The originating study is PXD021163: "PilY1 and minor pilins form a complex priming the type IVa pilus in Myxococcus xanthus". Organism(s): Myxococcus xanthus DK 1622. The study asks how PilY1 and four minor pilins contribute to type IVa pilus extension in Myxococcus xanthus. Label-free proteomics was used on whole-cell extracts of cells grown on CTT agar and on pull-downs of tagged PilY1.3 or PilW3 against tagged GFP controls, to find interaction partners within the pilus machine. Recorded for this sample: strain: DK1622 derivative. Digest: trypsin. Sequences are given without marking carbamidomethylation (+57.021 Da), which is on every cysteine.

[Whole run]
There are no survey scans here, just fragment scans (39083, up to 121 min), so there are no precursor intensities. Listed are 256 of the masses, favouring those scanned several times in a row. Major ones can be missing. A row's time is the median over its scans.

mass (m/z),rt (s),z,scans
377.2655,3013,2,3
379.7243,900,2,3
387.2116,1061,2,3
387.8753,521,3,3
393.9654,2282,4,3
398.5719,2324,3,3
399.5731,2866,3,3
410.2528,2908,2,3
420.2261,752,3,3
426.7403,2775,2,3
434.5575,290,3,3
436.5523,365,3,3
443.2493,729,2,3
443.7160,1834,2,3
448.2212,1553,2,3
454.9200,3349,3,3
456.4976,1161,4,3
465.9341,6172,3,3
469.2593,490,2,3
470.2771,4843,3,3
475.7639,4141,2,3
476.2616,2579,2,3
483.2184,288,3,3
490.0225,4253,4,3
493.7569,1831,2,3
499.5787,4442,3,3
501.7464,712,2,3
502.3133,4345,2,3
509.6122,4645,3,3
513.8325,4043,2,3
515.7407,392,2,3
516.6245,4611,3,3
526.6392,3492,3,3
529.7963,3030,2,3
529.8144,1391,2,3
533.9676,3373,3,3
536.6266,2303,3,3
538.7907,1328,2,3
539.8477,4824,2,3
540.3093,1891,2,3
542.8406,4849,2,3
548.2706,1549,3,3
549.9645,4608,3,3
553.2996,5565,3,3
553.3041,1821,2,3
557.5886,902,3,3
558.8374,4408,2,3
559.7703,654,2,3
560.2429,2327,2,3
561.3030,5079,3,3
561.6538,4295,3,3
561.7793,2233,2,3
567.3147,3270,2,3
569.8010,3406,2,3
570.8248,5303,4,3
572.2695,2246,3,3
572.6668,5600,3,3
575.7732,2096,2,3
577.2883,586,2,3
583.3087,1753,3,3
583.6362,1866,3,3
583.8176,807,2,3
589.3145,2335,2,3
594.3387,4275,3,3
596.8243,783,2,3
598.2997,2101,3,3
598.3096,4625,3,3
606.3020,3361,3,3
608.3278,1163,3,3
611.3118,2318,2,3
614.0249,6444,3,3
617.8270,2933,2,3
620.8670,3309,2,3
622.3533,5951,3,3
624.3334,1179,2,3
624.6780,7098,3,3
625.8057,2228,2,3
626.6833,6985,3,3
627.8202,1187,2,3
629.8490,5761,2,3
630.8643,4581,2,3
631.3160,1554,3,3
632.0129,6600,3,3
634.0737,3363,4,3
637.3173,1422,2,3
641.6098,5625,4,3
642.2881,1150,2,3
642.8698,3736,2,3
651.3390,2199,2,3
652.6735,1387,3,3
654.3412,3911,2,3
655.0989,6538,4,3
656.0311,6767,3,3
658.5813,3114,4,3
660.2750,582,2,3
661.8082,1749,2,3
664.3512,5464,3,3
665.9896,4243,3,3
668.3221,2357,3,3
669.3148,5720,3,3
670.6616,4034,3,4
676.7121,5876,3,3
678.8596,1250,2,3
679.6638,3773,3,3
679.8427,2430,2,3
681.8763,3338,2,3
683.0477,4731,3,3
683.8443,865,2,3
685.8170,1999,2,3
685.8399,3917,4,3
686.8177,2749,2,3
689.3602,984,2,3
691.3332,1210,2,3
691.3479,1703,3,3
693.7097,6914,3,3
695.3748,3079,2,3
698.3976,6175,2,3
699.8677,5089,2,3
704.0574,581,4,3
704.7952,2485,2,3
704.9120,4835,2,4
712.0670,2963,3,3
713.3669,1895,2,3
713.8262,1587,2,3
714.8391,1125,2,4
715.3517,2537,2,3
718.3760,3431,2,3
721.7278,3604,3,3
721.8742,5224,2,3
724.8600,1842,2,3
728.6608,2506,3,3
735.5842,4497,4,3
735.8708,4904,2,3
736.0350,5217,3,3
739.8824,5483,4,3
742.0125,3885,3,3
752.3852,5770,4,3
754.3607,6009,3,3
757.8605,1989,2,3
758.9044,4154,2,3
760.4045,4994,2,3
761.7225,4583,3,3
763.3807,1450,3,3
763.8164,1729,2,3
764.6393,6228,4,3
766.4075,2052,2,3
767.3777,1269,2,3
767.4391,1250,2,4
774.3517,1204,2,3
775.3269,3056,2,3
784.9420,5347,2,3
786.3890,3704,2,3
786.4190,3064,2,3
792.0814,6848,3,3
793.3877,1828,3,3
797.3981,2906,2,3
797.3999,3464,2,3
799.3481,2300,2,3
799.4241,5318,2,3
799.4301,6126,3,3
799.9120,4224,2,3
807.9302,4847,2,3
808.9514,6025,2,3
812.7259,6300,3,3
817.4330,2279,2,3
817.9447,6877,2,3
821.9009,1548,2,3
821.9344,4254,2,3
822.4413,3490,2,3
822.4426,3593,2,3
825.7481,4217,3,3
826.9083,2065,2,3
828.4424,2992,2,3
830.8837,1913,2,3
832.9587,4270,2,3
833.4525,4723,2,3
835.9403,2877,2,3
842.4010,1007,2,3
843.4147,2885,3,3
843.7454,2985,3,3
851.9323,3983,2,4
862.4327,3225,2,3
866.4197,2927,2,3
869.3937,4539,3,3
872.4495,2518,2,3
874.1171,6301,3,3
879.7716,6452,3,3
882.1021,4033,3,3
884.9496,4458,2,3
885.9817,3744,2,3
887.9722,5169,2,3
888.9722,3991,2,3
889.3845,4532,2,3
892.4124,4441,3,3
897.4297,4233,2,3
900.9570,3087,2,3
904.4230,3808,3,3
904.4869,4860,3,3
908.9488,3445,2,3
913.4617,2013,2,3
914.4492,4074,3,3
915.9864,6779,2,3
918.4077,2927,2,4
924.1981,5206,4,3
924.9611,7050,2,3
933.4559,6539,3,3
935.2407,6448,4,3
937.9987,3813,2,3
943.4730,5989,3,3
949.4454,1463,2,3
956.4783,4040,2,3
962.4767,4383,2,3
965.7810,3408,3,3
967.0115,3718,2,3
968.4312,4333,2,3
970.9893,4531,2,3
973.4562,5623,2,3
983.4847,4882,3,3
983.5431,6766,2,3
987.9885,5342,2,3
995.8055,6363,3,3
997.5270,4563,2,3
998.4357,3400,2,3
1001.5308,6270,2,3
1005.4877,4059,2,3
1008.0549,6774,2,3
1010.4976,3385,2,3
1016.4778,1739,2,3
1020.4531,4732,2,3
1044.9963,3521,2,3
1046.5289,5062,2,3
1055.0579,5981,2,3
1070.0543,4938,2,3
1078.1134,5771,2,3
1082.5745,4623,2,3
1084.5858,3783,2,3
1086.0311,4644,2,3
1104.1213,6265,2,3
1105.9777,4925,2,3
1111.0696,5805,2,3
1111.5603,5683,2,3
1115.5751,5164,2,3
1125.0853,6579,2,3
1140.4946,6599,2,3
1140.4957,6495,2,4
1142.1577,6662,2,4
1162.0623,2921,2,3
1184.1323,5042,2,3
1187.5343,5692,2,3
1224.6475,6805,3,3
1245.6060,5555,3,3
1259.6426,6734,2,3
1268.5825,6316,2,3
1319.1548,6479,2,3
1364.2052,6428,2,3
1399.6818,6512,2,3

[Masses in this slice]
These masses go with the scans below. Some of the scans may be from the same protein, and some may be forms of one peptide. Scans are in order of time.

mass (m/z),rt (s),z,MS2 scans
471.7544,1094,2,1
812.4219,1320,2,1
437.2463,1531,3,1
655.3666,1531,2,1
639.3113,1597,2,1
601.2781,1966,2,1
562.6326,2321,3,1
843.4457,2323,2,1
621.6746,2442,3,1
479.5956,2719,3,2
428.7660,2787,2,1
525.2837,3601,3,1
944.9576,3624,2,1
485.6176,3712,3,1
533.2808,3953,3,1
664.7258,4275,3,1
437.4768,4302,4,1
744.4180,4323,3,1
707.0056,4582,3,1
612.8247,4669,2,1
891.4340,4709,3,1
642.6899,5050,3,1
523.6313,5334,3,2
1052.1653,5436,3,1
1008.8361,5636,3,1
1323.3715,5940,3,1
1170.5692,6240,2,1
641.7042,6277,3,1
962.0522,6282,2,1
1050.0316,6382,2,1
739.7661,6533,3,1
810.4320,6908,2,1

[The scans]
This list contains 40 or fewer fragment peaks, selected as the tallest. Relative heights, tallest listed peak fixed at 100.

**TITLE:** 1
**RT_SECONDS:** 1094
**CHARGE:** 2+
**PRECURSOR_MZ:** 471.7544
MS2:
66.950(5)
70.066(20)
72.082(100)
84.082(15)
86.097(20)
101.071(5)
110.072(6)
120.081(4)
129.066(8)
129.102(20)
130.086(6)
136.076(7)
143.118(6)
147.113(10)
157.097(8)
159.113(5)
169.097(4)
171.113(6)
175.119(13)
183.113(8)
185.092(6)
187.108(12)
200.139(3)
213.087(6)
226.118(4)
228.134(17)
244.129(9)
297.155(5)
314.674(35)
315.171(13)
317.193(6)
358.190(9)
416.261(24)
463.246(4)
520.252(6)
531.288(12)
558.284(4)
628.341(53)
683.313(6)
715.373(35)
Top hit: AGVSPDVAAR (99%)
Protein: Methylmalonyl-CoA mutase, beta subunit (mutA, Q1DA38)
Identified fragments: Imm-P 70.07, Imm-V 72.08, a2 101.07, b2 129.07, int(GV-CO) 129.10, int(VA-CO) 143.12, int(GV) 157.10, int(VS-CO) 159.11, int(VS-H2O) 169.10, int(VA) 171.11, y1 175.12, int(SP) 185.09, int(VS) 187.11, a3 200.14, int(PD) 213.09, int(GVS-H2O) 226.12, b3 228.13, int(GVS) 244.13, b4-H2O 297.16, y6^2 314.67, y3 317.19, y7^2 358.19, y4 416.26, y5 531.29, y6 628.34, y7 715.37

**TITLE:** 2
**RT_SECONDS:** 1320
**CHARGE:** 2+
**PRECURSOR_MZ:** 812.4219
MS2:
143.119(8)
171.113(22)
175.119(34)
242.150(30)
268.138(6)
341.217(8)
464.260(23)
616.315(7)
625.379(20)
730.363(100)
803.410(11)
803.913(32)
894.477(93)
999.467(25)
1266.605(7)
Top hit: AVAVAGRPGDHEAAFR (99%)
Protein: Methylmalonyl-CoA mutase, beta subunit (mutA, Q1DA38)
Identified fragments: a2 143.12, b2 171.11, y1 175.12, b3 242.15, b4 341.22, y4 464.26, b13^2 616.32, b7 625.38, y6 730.36, precursor-H2O^2 803.41, precursor-NH3^2 803.91, b10 894.48, y9 999.47, y12-NH3 1266.61

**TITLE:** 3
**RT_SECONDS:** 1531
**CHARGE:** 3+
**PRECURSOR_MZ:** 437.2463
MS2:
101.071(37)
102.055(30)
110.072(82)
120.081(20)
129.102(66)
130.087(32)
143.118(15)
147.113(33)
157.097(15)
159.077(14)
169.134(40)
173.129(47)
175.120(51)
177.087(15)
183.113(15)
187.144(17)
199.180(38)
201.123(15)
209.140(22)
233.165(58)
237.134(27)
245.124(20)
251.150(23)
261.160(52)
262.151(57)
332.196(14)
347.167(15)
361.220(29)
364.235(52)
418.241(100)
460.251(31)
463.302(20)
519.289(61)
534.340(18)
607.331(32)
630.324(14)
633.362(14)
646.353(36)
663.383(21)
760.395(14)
Top hit: LLHVAEQTGVSR (99%)
Protein: Methylmalonyl-CoA mutase, beta subunit (mutA, Q1DA38)
Identified fragments: Imm-Q 101.07, Imm-E 102.06, Imm-H 110.07, int(GV-CO) 129.10, int(GV) 157.10, int(TG) 159.08, y1 175.12, a2 199.18, int(HV-CO) 209.14, int(HV) 237.13, y2-NH3 245.12, int(LH) 251.15, y2 262.15, b6^2 332.20, y3 361.22, b3 364.24, y4 418.24, b4 463.30, y5 519.29, b5 534.34, y6-NH3 630.32, b6 663.38

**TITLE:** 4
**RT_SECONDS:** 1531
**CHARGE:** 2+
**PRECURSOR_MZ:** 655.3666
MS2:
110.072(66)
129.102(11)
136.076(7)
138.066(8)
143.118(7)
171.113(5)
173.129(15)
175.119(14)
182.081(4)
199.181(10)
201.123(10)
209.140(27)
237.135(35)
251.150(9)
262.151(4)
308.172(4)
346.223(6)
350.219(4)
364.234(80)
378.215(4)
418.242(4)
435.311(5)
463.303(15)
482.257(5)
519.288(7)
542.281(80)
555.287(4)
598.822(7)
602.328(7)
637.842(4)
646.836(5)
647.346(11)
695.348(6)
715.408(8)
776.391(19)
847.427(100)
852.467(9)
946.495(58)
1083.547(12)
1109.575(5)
The same neutral mass as scan 3, in a different charge state and at about the same time. Recurring here: scan 3's b3, b4, y1, y2, y4 and y5.
Top hit: LLHVAEQTGVSR (99%)
Protein: Methylmalonyl-CoA mutase, beta subunit (mutA, Q1DA38)
Identified fragments: Imm-H 110.07, int(VA-CO) 143.12, int(VA) 171.11, y1 175.12, a2 199.18, int(HV-CO) 209.14, int(HV) 237.14, int(LH) 251.15, y2 262.15, int(HVA) 308.17, b3-H2O 346.22, int(LHV) 350.22, b3 364.23, y4 418.24, a4 435.31, b4 463.30, y5 519.29, y10^2 542.28, y11^2 598.82, y6 647.35, y7 776.39, y8 847.43, y9 946.50, y10 1083.55

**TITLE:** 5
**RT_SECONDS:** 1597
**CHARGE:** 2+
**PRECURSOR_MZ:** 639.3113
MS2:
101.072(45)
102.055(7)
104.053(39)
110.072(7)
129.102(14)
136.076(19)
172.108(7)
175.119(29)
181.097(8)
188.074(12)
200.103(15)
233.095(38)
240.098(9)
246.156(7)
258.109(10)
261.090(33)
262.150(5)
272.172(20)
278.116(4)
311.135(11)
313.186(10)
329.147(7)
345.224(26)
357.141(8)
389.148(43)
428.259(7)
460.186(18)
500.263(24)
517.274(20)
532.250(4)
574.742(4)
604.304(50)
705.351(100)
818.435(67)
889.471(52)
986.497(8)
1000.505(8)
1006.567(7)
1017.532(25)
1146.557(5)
Top hit: MEQALTSGDVAR (99%)
Protein: Methylmalonyl-CoA mutase, beta subunit (mutA, Q1DA38)
Identified fragments: Imm-Q 101.07, Imm-E 102.06, Imm-M 104.05, int(QA-CO) 172.11, y1 175.12, int(QA) 200.10, a2 233.10, int(EQ-H2O) 240.10, y2 246.16, int(EQ) 258.11, b2 261.09, int(EQA-H2O) 311.14, int(QAL) 313.19, int(EQA) 329.15, y3 345.22, b3 389.15, b4 460.19, y10-H2O^2 500.26, y5 517.27, y6 604.30, y7 705.35, y8 818.44, y9 889.47, y10-NH3 1000.51, y10 1017.53

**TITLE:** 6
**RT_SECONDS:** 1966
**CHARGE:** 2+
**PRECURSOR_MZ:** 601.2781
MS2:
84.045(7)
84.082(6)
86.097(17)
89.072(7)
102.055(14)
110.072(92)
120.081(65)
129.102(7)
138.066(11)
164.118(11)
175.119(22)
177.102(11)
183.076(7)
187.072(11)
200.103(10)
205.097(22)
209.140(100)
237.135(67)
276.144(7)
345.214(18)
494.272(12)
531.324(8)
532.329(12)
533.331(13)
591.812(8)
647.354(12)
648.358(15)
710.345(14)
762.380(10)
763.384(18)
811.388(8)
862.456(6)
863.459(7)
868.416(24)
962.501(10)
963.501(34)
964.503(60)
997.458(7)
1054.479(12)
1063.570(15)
Top hit: FGEGTSEFATR (99%)
Protein: Alpha-2-macroglobulin (MXAN_0585, Q1DES0)
Identified fragments: Imm-E-H2O 84.05, Imm-E 102.06, Imm-F 120.08, y1 175.12, a2 177.10, b2 205.10, y4 494.27, y6 710.35, y7 811.39, y8 868.42, y9 997.46, y10 1054.48

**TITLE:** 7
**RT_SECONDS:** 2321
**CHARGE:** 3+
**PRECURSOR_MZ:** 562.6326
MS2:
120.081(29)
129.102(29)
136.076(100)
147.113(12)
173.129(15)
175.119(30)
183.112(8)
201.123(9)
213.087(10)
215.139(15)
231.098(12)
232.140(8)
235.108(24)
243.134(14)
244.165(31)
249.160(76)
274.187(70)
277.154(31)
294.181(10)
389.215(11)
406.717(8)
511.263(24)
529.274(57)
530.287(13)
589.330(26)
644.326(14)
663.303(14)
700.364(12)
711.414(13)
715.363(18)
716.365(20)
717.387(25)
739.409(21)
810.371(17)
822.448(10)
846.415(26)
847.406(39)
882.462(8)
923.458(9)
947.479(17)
Top hit: RAEATPLTEQSIDVR (99%)
Protein: Alpha-2-macroglobulin (MXAN_0585, Q1DES0)
Identified fragments: y1 175.12, y2 274.19, y3 389.22, b5-H2O 511.26, b5 529.27, y5 589.33, y6-NH3 700.36, a7 711.41, y6 717.39, b7 739.41, b8-H2O 822.45, y8 947.48

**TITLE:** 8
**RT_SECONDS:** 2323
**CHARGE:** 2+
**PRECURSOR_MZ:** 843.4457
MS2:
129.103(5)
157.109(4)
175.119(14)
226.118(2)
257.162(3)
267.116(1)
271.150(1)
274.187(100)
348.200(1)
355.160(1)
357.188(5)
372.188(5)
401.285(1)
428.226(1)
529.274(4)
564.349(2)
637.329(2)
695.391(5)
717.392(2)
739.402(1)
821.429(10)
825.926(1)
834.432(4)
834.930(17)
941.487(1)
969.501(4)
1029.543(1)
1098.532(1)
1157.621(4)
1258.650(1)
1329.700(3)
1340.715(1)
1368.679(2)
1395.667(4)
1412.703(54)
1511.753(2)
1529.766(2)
Same neutral mass as scan 7, in a different charge state and at about the same time. The peaks in common include scan 7's b5, y1, y2 and y6.
Top hit: RAEATPLTEQSIDVR (99%)
Protein: Alpha-2-macroglobulin (MXAN_0585, Q1DES0)
Identified fragments: y1-H2O 157.11, y1 175.12, y2-NH3 257.16, y2 274.19, b3 357.19, y3-NH3 372.19, b4 428.23, b5 529.27, y6 717.39, precursor-H2O^2 834.43, precursor-NH3^2 834.93, b9 969.50, y10 1157.62, y12 1329.70, b13-NH3 1395.67, b13 1412.70

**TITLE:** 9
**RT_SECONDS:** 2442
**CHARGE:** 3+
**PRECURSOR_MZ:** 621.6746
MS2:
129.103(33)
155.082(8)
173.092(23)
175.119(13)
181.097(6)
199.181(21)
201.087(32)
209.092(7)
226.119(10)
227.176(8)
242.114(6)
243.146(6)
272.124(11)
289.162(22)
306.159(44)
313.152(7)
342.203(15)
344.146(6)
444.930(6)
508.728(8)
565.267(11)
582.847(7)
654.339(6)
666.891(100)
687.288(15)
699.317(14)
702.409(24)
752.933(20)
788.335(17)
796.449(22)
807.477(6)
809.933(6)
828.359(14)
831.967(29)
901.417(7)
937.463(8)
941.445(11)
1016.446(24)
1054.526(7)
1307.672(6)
Top hit: AEASTAPATSGPLPLRPAR (90%)
Protein: Methylmalonyl-CoA mutase, beta subunit (mutA, Q1DA38)
Identified fragments: int(GP) 155.08, a2 173.09, y1 175.12, b2 201.09, int(SGP) 242.11, b3 272.12, y11^2 582.85, y13^2 666.89, y14^2 702.41, y15^2 752.93, y16^2 796.45, y17^2 831.97
Apparently also in the isolation window: ILDLTHEDMR (2+, m/z 621.81): b2 227.18, y2 306.16, b3 342.20, y5 687.29, y6 788.34, y7 901.42, b8 937.46, y8 1016.45

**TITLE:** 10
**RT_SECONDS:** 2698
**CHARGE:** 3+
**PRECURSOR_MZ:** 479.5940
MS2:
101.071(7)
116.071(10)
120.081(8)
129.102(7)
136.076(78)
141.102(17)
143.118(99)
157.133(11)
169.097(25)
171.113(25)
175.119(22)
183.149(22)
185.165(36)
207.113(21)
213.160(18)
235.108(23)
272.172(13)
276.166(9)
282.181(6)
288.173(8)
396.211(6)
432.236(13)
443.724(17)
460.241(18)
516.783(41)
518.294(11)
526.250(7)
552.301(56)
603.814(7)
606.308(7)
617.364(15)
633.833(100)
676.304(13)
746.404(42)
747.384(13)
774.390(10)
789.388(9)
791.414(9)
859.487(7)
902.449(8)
Top hit: AVYAIQSEFRPR (99%)
Protein: Alpha-2-macroglobulin (MXAN_0585, Q1DES0)
Identified fragments: Imm-Q 101.07, Imm-F 120.08, Imm-Y 136.08, a2 143.12, b2 171.11, y1 175.12, int(YA-CO) 207.11, int(YA) 235.11, y2 272.17, y4^2 288.17, y6^2 396.21, y7^2 460.24, y8^2 516.78, b5 518.29, y9^2 552.30, y10^2 633.83, y6-NH3 774.39, y6 791.41, y7-NH3 902.45

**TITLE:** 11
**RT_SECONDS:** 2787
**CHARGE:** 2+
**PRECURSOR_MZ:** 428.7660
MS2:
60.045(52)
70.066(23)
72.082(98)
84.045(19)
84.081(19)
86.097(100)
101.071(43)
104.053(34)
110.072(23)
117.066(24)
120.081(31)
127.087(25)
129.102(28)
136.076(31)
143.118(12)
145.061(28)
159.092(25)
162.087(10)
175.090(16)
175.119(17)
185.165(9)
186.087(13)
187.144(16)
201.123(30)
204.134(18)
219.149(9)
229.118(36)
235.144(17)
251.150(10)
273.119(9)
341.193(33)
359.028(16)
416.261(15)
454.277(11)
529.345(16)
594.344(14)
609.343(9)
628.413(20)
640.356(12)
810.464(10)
Top hit: VEVLGLAR (99%)
Protein: Alpha-2-macroglobulin (MXAN_0585, Q1DES0)
Identified fragments: Imm-V 72.08, Imm-E-H2O 84.05, Imm-L/I 86.10, y1 175.12, a2 201.12, b2 229.12, y4 416.26, y5 529.35, y6 628.41
Apparently also in the isolation window: SGQAMGLWLHGK (3+, m/z 428.89): b2 145.06, y2 204.13, b3 273.12, y3 341.19, y4 454.28, y5 640.36, y7 810.46

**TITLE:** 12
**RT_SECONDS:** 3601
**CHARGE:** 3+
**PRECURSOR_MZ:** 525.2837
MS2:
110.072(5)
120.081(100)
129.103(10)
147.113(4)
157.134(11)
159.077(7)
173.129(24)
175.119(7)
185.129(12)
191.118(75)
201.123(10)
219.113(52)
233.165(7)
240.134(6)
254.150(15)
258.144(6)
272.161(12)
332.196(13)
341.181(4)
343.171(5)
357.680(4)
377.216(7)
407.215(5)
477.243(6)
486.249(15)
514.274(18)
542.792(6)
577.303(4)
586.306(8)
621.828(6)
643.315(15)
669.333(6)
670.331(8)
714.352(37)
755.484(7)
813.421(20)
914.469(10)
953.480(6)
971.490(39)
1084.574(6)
Top hit: AFLASLGTVAEHTTR (99%)
Protein: Methylmalonyl-CoA mutase, beta subunit (mutA, Q1DA38)
Identified fragments: Imm-H 110.07, Imm-F 120.08, int(LA-CO) 157.13, int(AS) 159.08, int(SL-CO) 173.13, y1 175.12, int(LA) 185.13, a2 191.12, int(SL) 201.12, b2 219.11, int(SLG-H2O) 240.13, int(LAS-H2O) 254.15, int(SLG) 258.14, int(LAS) 272.16, b3 332.20, y6^2 357.68, y3 377.22, y7^2 407.22, y9-H2O^2 477.24, y9^2 486.25, y4 514.27, y10^2 542.79, y11-H2O^2 577.30, y11^2 586.31, y12^2 621.83, y5 643.32, y6 714.35, y7 813.42, y8 914.47, y9-H2O 953.48, y9 971.49, y10 1084.57

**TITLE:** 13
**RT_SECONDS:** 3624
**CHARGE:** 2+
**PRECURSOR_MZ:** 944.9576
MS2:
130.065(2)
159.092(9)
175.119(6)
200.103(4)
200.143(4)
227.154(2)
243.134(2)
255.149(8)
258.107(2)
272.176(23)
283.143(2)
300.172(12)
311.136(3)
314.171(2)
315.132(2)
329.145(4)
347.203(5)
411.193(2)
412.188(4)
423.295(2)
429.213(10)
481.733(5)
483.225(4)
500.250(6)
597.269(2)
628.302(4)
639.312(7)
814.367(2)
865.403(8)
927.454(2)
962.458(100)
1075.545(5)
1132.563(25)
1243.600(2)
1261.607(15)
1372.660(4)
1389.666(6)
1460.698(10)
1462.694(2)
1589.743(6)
Top hit: WLEAQEGLPPEYEATR (99%)
Protein: Alpha-2-macroglobulin (MXAN_0585, Q1DES0)
Identified fragments: Imm-W 159.09, y1 175.12, int(AQ) 200.10, int(LE) 243.13, int(QE) 258.11, a2 272.18, b2 300.17, int(EAQ-H2O) 311.14, int(LEA) 314.17, int(QEG) 315.13, int(EAQ) 329.15, y3 347.20, b3 429.21, y8^2 481.73, b4 500.25, b5 628.30, y5 639.31, b7 814.37, y7 865.40, b8 927.45, y8 962.46, y9 1075.55, y10 1132.56, y11-H2O 1243.60, y11 1261.61, y12 1389.67, y13 1460.70, y14 1589.74

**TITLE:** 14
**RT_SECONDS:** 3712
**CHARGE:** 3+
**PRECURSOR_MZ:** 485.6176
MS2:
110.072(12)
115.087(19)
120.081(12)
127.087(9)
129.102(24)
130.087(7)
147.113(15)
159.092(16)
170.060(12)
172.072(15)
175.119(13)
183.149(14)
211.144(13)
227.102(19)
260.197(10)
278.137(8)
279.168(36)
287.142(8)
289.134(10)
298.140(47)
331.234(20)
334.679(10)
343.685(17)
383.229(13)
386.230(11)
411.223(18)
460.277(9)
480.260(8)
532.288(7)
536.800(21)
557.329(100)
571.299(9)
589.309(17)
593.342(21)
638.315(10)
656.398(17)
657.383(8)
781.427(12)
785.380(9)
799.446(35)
Top hit: GPPHSLPLVPEALK (99%)
Protein: Alpha-2-macroglobulin (MXAN_0585, Q1DES0)
Identified fragments: Imm-H 110.07, a2 127.09, y1-H2O 129.10, y1-NH3 130.09, y1 147.11, int(LP-CO) 183.15, int(LP) 211.14, int(PE) 227.10, y2 260.20, y5^2 279.17, int(PEA) 298.14, y3 331.23, b7-H2O^2 334.68, b7^2 343.69, int(PEAL) 411.22, y4 460.28, int(PPHSL) 532.29, y5 557.33, b6-H2O 571.30, b6 589.31, y6 656.40, b8 799.45

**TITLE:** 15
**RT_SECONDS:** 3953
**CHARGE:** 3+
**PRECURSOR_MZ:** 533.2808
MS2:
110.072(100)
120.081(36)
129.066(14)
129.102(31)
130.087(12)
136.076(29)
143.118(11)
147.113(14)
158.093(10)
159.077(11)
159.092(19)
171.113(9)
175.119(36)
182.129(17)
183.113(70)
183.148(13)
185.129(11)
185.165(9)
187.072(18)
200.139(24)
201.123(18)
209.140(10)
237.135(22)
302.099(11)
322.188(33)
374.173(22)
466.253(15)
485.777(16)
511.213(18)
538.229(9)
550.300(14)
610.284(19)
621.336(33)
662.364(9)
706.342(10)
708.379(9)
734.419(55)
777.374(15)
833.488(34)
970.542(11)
Top hit: QVADDVHVLAVEFR (99%)
Protein: DUF4336 domain-containing protein (MXAN_6654, Q1CXV2)
Identified fragments: Imm-H 110.07, Imm-F 120.08, int(VA-CO) 143.12, y1-NH3 158.09, int(AD-CO) 159.08, int(VA) 171.11, y1 175.12, int(LA) 185.13, int(AD) 187.07, a2 200.14, int(VH-CO) 209.14, int(VH) 237.14, int(ADD) 302.10, y2 322.19, b7-H2O^2 374.17, y8^2 485.78, b5-H2O 511.21, y4 550.30, b6-H2O 610.28, y5 621.34, y6 734.42, y7 833.49, y8 970.54

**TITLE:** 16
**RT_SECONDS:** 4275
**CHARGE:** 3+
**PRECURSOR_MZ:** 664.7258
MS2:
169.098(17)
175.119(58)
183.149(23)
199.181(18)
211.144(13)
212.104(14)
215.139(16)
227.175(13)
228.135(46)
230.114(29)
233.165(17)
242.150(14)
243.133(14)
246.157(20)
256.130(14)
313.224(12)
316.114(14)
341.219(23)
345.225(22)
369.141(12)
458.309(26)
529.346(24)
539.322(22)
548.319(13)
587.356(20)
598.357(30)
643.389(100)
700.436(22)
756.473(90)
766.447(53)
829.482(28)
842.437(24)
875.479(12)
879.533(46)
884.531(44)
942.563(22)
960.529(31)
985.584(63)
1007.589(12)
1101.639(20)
Top hit: AGVIKEPALQTQINALVAR (99%)
Protein: Alpha-2-macroglobulin (MXAN_0585, Q1DES0)
Identified fragments: int(PA) 169.10, y1 175.12, int(QT-H2O) 212.10, b3 228.14, int(QT) 230.11, int(LQ) 242.15, y2 246.16, a4 313.22, b4 341.22, y3 345.23, y4 458.31, y5 529.35, y10-H2O^2 548.32, b6 598.36, y6 643.39, y7 756.47, b8 766.45, b9 879.53, y8 884.53, y9 985.58, b10 1007.59

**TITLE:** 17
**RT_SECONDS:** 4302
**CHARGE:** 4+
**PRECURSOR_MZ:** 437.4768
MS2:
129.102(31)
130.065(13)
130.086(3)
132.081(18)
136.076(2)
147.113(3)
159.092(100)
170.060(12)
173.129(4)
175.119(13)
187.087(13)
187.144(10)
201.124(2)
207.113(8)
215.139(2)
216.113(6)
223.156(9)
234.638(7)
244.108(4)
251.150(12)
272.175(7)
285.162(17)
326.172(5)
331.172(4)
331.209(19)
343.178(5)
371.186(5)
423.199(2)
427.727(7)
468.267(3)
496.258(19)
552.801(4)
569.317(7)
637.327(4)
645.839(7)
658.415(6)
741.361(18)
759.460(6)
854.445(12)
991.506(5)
Top hit: GGWGVWLHLGDTHGVR (99%)
Protein: Methylmalonyl-CoA mutase, beta subunit (mutA, Q1DA38)
Identified fragments: Imm-W 159.09, y1 175.12, int(GW-CO) 216.11, int(LH-CO) 223.16, y4^2 234.64, int(GW) 244.11, int(LH) 251.15, y5^2 285.16, y9^3 331.17, y3 331.21, int(WGV) 343.18, y7^2 371.19, int(HLGD) 423.20, y8^2 427.73, y4 468.27, y9^2 496.26, y10^2 552.80, y5 569.32, y11-NH3^2 637.33, y11^2 645.84, y7 741.36, y8 854.45, y9 991.51

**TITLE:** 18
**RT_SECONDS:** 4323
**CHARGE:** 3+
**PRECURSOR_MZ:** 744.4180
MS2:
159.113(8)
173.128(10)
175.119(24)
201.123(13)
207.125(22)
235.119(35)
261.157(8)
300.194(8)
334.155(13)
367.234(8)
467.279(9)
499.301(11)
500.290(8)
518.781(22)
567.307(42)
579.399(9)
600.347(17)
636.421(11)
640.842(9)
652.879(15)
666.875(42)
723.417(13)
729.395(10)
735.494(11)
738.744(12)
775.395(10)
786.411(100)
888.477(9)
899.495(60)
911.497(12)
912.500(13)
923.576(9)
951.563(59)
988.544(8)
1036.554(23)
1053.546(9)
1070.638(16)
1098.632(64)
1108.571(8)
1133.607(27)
Top hit: RLPIVGVSEFPHLGETPVQR (99%)
Protein: Methylmalonyl-CoA mutase, beta subunit (mutA, Q1DA38)
Identified fragments: y1 175.12, int(PH-CO) 207.13, int(PH) 235.12, int(PIVG) 367.23, b9-H2O^2 467.28, y4 499.30, y9^2 518.78, y10^2 567.31, b5 579.40, y5 600.35, b6 636.42, y11^2 640.84, b12^2 666.88, b13^2 723.42, y6 729.40, b7 735.49, precursor-NH3^3 738.74, y7 786.41, y8 899.50, b9 951.56, y9 1036.55, a10 1070.64, b10 1098.63, y10 1133.61

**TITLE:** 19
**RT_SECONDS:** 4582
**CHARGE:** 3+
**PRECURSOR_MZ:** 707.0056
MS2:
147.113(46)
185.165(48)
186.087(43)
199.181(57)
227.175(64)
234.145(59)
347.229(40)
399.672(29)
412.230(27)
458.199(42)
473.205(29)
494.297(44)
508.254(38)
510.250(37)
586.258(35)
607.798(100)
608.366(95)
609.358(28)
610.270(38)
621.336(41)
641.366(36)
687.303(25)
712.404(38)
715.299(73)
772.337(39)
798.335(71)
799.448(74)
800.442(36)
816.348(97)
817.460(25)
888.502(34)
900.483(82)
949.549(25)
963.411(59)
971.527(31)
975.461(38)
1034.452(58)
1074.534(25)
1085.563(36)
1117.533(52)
Top hit: ARDDQETFANATSAFFLSK (99%)
Protein: Alpha-2-macroglobulin (MXAN_0585, Q1DES0)
Identified fragments: y1 147.11, int(AN) 186.09, y2 234.15, y3 347.23, b7-H2O^2 399.67, b4 458.20, b8-H2O^2 473.21, y4 494.30, b5 586.26, b11^2 610.27, y5 641.37, a6 687.30, y6 712.40, b6 715.30, b7-H2O 798.34, b7 816.35, y8 900.48, b8 963.41, y9 971.53, b9 1034.45, y10 1085.56

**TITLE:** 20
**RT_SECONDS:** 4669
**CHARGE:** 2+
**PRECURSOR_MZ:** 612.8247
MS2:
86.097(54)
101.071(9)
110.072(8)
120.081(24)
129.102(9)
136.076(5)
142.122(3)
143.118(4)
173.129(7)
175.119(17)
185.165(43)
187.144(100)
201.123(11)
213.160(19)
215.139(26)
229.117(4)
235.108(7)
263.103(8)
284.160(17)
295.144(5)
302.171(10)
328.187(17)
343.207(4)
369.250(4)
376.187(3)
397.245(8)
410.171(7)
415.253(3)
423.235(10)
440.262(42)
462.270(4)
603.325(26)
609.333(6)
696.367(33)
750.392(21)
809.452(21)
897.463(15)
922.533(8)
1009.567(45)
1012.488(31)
Top hit: VLDFFYPPAR (99%)
Protein: Alpha-2-macroglobulin (MXAN_0585, Q1DES0)
Identified fragments: Imm-L/I 86.10, Imm-F 120.08, Imm-Y 136.08, y1 175.12, a2 185.17, int(LD-CO) 201.12, b2 213.16, int(LD) 229.12, int(DF-CO) 235.11, int(DF) 263.10, int(FF) 295.14, b3 328.19, y3 343.21, int(LDF) 376.19, int(DFF) 410.17, y4-NH3 423.24, y4 440.26, y5 603.33, y6 750.39, y7 897.46, y8 1012.49
Apparently also in the isolation window: TISLISFSTVR (2+, m/z 612.35): b2 215.14, b3 302.17, b4 415.25, y4 462.27, y5 609.33, y6 696.37, y7 809.45, y8 922.53, y9 1009.57

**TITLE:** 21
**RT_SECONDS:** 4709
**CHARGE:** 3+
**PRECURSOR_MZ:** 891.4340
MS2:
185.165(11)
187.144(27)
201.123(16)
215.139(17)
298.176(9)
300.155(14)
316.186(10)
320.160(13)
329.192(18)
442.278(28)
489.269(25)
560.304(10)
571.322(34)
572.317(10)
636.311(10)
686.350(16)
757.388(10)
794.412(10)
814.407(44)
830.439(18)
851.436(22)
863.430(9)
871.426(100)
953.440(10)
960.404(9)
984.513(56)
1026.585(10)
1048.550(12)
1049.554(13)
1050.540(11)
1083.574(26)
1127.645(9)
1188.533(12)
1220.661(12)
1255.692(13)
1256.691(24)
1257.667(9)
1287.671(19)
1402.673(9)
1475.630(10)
Top hit: DKN(deam)GETWQGEESLLVIGGADEPVAR via the M+1 peak (85%); alternatively DKNGETWQ(deam)GEESLLVIGGADEPVAR via the M+1 peak (5%)
Protein: Alpha-2-macroglobulin (MXAN_0585, Q1DES0)
Identified fragments under the best match: int(SL) 201.12, y4 442.28, y5 571.32, y6 686.35, y7 757.39, y8 814.41, y9 871.43, b8 960.40, y10 984.51, y11 1083.57, b13 1475.63

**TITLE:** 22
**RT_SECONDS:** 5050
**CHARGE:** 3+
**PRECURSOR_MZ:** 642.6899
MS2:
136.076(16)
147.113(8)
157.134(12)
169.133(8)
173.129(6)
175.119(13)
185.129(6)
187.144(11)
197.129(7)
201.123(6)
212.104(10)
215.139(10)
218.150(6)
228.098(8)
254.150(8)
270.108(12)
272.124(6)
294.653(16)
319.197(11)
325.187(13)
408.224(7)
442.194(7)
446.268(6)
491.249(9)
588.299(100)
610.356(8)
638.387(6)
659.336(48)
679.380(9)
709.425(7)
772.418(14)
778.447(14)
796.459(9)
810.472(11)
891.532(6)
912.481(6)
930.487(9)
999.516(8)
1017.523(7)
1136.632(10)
Top hit: VPNLTLASLSGTLAPGDTAK (99%)
Protein: Alpha-2-macroglobulin (MXAN_0585, Q1DES0)
Identified fragments: y1 147.11, int(LA-CO) 157.13, a2 169.13, int(LA) 185.13, int(LT-CO) 187.14, b2 197.13, y2-NH3 201.12, int(PN) 212.10, int(LT) 215.14, y2 218.15, int(PGD) 270.11, y6^2 294.65, y3 319.20, int(PNL) 325.19, int(PGDTA) 442.19, y5 491.25, y6 588.30, int(PNLTLA) 610.36, b6 638.39, y7 659.34, b7 709.43, y8 772.42, b8-H2O 778.45, b8 796.46, b9-H2O 891.53, y10-H2O 912.48, y10 930.49, y11-H2O 999.52, y11 1017.52, b12-H2O 1136.63

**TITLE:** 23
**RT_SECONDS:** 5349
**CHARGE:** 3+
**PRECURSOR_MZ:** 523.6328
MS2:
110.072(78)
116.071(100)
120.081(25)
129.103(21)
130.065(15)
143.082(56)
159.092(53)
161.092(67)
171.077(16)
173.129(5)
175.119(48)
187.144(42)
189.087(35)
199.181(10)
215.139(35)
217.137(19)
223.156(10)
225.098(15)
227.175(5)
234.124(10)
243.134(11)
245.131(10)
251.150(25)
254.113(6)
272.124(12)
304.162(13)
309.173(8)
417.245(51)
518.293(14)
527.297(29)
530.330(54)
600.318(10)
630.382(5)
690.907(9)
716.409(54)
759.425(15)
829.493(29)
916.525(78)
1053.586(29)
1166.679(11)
Top hit: STTLLHSLWLLER (99%)
Protein: Alpha-2-macroglobulin (MXAN_0585, Q1DES0)
Identified fragments: Imm-H 110.07, Imm-W 159.09, a2 161.09, b2-H2O 171.08, y1 175.12, int(TL-CO) 187.14, b2 189.09, int(LL-CO) 199.18, int(TL) 215.14, int(LH-CO) 223.16, int(HS) 225.10, int(LL) 227.18, int(LE) 243.13, int(LH) 251.15, b3-H2O 272.12, y2 304.16, y3 417.25, y8-H2O^2 518.29, y8^2 527.30, y4 530.33, y11^2 690.91, y5 716.41, y6 829.49, y7 916.53, y8 1053.59, y9 1166.68

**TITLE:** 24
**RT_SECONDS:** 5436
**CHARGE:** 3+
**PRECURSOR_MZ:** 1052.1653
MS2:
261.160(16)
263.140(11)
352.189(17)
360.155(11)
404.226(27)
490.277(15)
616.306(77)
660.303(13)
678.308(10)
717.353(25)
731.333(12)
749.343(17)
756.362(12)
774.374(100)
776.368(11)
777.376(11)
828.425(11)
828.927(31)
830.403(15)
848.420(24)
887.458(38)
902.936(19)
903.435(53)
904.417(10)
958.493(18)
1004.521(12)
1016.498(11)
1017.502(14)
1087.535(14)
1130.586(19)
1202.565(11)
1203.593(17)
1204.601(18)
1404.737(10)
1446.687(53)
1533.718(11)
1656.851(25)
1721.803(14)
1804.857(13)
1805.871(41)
Top hit: ATAESFAAVVGGADSVSTSPFDEALGTPDASAR (99%)
Protein: Methylmalonyl-CoA mutase, beta subunit (mutA, Q1DA38)
Identified fragments: int(PFD) 360.16, y4 404.23, y6 616.31, b7-H2O 660.30, b7 678.31, y7 717.35, b8-H2O 731.33, b8 749.34, y8-H2O 756.36, y8 774.37, b9-H2O 830.40, b9 848.42, y9 887.46, y10 958.49, y11 1087.54, y12 1202.57, y14 1446.69, y15 1533.72, y17 1721.80, b20 1805.87

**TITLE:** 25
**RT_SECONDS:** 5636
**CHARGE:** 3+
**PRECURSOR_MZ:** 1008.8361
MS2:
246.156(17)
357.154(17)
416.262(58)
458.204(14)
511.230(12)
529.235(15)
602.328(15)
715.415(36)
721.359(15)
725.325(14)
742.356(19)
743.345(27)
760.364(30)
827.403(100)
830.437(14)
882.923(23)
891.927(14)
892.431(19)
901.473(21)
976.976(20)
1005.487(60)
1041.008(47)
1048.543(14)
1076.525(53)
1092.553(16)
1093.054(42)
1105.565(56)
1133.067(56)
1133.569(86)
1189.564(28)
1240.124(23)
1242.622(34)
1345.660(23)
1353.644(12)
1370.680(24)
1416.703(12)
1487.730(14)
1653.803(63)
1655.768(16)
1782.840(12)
Top hit: STWTANVLAAGGIEPADQHGFADIADAVAR (99%)
Protein: Methylmalonyl-CoA mutase, beta subunit (mutA, Q1DA38)
Identified fragments: y2 246.16, b3-H2O 357.15, y4 416.26, b4-H2O 458.20, y6 602.33, y7 715.42, b7-H2O 742.36, b7 760.36, y16^2 827.40, y8 830.44, y17-H2O^2 882.92, y17^2 891.93, y17^2+i 892.43, y9 901.47, y19^2 976.98, y20^2 1005.49, y21^2 1041.01, y10 1048.54, y22^2 1076.53, y11 1105.57, y23^2 1133.07, y23^2+i 1133.57, y12 1242.62, y13-NH3 1353.64, y13 1370.68, y16 1653.80

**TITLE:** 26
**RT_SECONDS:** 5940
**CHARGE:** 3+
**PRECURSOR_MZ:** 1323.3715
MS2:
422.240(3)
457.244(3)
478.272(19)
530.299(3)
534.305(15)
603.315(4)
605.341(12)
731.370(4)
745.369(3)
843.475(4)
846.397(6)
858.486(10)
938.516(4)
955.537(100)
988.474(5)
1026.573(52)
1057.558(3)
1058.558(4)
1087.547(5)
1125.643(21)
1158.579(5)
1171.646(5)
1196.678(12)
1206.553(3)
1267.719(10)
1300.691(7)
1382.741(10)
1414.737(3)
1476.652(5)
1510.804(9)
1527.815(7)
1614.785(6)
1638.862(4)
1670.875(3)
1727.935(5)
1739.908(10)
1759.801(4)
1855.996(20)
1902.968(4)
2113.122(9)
Top hit: GKPFTALQSQLEGGLSLQPLYTQQDAAVAPPGVAPYVR (99%)
Protein: Methylmalonyl-CoA mutase, beta subunit (mutA, Q1DA38)
Identified fragments: b8^2 422.24, b9-NH3^2 457.24, y9^2 478.27, int(PFTAL) 530.30, y4 534.31, int(PLYTQ) 603.32, y5 605.34, int(PLYTQQ) 731.37, b8 843.48, y8 858.49, y9-NH3 938.52, y9 955.54, y10 1026.57, b10 1058.56, y11 1125.64, b11 1171.65, y12 1196.68, y13 1267.72, b12 1300.69, y14 1382.74, b14 1414.74, y15 1510.80, b15 1527.82, y16 1638.86, b17 1727.94, y17 1739.91, b18 1856.00, y18 1902.97, y20 2113.12

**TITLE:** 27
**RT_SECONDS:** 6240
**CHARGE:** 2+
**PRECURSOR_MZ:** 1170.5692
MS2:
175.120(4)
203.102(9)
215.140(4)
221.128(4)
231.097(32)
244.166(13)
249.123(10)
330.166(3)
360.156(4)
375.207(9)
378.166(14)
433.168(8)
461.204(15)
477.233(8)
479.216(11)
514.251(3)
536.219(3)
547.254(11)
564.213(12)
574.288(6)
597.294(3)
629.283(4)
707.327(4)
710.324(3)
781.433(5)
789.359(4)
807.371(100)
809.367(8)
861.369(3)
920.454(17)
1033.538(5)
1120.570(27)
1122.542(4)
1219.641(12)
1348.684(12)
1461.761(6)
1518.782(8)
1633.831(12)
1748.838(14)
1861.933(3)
Top hit: unknown

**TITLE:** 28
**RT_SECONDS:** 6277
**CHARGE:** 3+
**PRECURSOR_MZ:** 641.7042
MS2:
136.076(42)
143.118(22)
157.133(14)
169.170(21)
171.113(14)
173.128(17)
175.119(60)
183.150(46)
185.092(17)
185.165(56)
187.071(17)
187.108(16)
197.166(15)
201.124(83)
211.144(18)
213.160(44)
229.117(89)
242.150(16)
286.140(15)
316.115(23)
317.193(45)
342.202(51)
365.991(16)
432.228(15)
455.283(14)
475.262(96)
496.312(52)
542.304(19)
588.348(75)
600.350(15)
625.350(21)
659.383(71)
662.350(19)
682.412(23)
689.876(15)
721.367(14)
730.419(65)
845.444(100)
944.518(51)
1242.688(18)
Top hit: VELVLQPSIVDAALSNVR (99%)
Protein: Alpha-2-macroglobulin (MXAN_0585, Q1DES0)
Identified fragments: y1 175.12, int(PS) 185.09, int(LV-CO) 185.17, int(DA) 187.07, a2 201.12, int(LV) 213.16, b2 229.12, int(LQ) 242.15, int(VDA) 286.14, b3 342.20, int(ELVL) 455.28, y4 475.26, y5 588.35, y6 659.38, b6 682.41, y7 730.42, y8 845.44, y9 944.52

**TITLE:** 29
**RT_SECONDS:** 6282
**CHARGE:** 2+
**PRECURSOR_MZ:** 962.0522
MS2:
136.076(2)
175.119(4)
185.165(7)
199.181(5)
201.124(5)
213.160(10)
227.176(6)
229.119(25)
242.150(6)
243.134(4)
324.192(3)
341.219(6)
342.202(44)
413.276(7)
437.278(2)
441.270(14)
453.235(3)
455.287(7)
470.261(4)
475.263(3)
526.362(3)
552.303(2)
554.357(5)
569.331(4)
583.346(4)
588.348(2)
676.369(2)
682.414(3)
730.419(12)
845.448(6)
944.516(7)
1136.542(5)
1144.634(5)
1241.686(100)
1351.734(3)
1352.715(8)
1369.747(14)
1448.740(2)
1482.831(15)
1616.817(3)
Same neutral mass as scan 28, at another charge and at about the same time. Recurring here: that scan's b3, b6, y1, y4, y5, y7, y8 and y9.
Top hit: VELVLQPSIVDAALSNVR (99%)
Protein: Alpha-2-macroglobulin (MXAN_0585, Q1DES0)
Identified fragments: y1 175.12, int(LV-CO) 185.17, a2 201.12, int(LV) 213.16, b2 229.12, int(LQ) 242.15, int(EL) 243.13, b3-H2O 324.19, int(VLQ) 341.22, b3 342.20, a4 413.28, b4 441.27, int(ELVL) 455.29, y4 475.26, a5 526.36, b5 554.36, y5 588.35, y13-H2O^2 676.37, b6 682.41, y7 730.42, y8 845.45, y9 944.52, y11 1144.63, y12 1241.69, y13-H2O 1351.73, y13-NH3 1352.72, y13 1369.75, y14 1482.83

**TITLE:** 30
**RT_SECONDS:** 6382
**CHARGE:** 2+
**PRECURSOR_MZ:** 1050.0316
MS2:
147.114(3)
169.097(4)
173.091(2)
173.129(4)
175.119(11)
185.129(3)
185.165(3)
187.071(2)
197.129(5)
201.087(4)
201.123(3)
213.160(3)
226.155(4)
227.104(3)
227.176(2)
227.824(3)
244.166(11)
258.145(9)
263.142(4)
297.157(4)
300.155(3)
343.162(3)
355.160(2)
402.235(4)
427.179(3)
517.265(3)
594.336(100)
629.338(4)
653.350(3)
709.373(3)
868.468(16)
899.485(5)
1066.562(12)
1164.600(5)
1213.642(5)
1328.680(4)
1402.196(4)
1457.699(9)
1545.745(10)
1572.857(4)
Top hit: SLGLGDVEDFPFLDPPQPR (99%)
Protein: ATP-dependent helicase HrpA (hrpA, Q1D7J3)
Identified fragments: a2 173.13, y1 175.12, b2 201.12, b3 258.15, int(GLGD) 343.16, y5 594.34, y6 709.37, y9 1066.56, y10 1213.64, y11 1328.68, y12 1457.70

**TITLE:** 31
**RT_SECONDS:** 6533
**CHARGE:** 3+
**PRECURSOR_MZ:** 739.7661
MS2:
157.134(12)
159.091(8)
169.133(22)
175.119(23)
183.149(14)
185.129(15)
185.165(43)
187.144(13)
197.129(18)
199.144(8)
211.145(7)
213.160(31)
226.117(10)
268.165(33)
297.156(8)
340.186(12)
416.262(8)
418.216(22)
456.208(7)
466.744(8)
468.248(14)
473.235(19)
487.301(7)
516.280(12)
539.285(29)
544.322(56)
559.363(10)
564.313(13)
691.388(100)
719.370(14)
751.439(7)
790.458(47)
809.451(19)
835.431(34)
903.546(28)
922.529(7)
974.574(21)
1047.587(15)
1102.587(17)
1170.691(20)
Top hit: IVPLEQAPQAPVALVFGAGLAR (99%)
Protein: SanA protein (MXAN_6927, Q1CX32)
Identified fragments: int(AL-CO) 157.13, int(VP-CO) 169.13, y1 175.12, int(PL-CO) 183.15, int(AL) 185.13, a2 185.17, int(VP) 197.13, int(PL) 211.15, b2 213.16, int(PQ) 226.12, int(APV) 268.17, int(QAP) 297.16, int(PLE) 340.19, y4 416.26, int(PLEQ) 468.25, y5 487.30, int(PLEQA) 539.29, y6 544.32, int(PQAPVA) 564.31, y7 691.39, b7 751.44, y8 790.46, y9 903.55, y10 974.57, b10 1047.59, y12 1170.69

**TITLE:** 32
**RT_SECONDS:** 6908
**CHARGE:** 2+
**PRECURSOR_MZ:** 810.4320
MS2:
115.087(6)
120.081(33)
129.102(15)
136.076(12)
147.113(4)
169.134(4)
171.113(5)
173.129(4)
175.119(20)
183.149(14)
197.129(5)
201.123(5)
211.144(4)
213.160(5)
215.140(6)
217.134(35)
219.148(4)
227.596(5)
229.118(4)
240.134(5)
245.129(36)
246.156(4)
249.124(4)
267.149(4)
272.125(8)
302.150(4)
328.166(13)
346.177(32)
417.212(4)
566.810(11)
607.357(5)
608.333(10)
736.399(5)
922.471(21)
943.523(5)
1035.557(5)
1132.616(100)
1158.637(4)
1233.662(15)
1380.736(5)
Top hit: AAPFTPLWETFLAR (99%)
Protein: ATP-dependent helicase HrpA (hrpA, Q1D7J3)
Identified fragments: a2 115.09, Imm-F 120.08, y1 175.12, int(PL-CO) 183.15, int(PL) 211.14, int(PF-CO) 217.13, b3 240.13, int(PF) 245.13, y2 246.16, int(FT) 249.12, int(PFT-H2O) 328.17, int(PFT) 346.18, int(APFT) 417.21, y9^2 566.81, y5 607.36, y10-H2O^2 608.33, y6 736.40, y7 922.47, y8 1035.56, y9 1132.62, y10 1233.66, y11 1380.74

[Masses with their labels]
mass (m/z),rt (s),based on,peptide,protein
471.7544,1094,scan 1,AGVSPDVAAR,mutA
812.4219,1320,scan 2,AVAVAGRPGDHEAAFR,mutA
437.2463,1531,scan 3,LLHVAEQTGVSR,mutA
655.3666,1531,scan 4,LLHVAEQTGVSR,mutA
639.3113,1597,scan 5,MEQALTSGDVAR,mutA
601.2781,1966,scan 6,FGEGTSEFATR,Alpha-2-macroglobulin (Q1DES0)
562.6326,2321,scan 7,RAEATPLTEQSIDVR,Alpha-2-macroglobulin (Q1DES0)
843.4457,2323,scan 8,RAEATPLTEQSIDVR,Alpha-2-macroglobulin (Q1DES0)
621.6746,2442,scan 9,AEASTAPATSGPLPLRPAR,mutA
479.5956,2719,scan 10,AVYAIQSEFRPR,Alpha-2-macroglobulin (Q1DES0)
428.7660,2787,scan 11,VEVLGLAR,Alpha-2-macroglobulin (Q1DES0)
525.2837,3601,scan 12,AFLASLGTVAEHTTR,mutA
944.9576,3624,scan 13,WLEAQEGLPPEYEATR,Alpha-2-macroglobulin (Q1DES0)
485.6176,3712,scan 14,GPPHSLPLVPEALK,Alpha-2-macroglobulin (Q1DES0)
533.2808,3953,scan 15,QVADDVHVLAVEFR,DUF4336 domain-containing protein (Q1CXV2)
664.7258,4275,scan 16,AGVIKEPALQTQINALVAR,Alpha-2-macroglobulin (Q1DES0)
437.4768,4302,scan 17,GGWGVWLHLGDTHGVR,mutA
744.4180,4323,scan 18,RLPIVGVSEFPHLGETPVQR,mutA
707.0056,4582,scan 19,ARDDQETFANATSAFFLSK,Alpha-2-macroglobulin (Q1DES0)
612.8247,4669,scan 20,VLDFFYPPAR,Alpha-2-macroglobulin (Q1DES0)
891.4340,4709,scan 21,DKN(deam)GETWQGEESLLVIGGADEPVAR via the M+1 peak,Alpha-2-macroglobulin (Q1DES0)
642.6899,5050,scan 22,VPNLTLASLSGTLAPGDTAK,Alpha-2-macroglobulin (Q1DES0)
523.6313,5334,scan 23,STTLLHSLWLLER,Alpha-2-macroglobulin (Q1DES0)
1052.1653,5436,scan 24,ATAESFAAVVGGADSVSTSPFDEALGTPDASAR,mutA
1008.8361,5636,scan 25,STWTANVLAAGGIEPADQHGFADIADAVAR,mutA
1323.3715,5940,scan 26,GKPFTALQSQLEGGLSLQPLYTQQDAAVAPPGVAPYVR,mutA
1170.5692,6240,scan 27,not assigned,-
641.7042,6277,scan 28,VELVLQPSIVDAALSNVR,Alpha-2-macroglobulin (Q1DES0)
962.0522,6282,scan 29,VELVLQPSIVDAALSNVR,Alpha-2-macroglobulin (Q1DES0)
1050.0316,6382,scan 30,SLGLGDVEDFPFLDPPQPR,hrpA
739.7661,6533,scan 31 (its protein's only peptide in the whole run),IVPLEQAPQAPVALVFGAGLAR,SanA protein (Q1CX32) (rests on one peptide)
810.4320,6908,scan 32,AAPFTPLWETFLAR,hrpA

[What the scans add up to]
- Scans 1, 2, 3, 4, 5, 9, 12, 17, 18, 24, 25 and 26: 11 peptides of Methylmalonyl-CoA mutase, beta subunit (mutA, Q1DA38). These scans cover residues 30-67, 104-119, 155-166, 250-259, 324-356, 409-420, 437-456, 460-478, 503-547 and 583-598 of its 626 residues.
- Scans 6, 7, 8, 10, 11, 13, 14, 16, 19, 20, 21, 22, 23, 28 and 29: 13 peptides of Alpha-2-macroglobulin (MXAN_0585, Q1DES0). These scans cover residues 534-560, 640-684, 776-790, 811-832, 922-932, 1063-1080, 1191-1206, 1247-1265, 1335-1347 and 1485-1498 of its 1572 residues.
- Scans 30 and 32: 2 peptides of ATP-dependent helicase HrpA (hrpA, Q1D7J3). These scans cover residues 389-407 and 1181-1194 of its 1242 residues.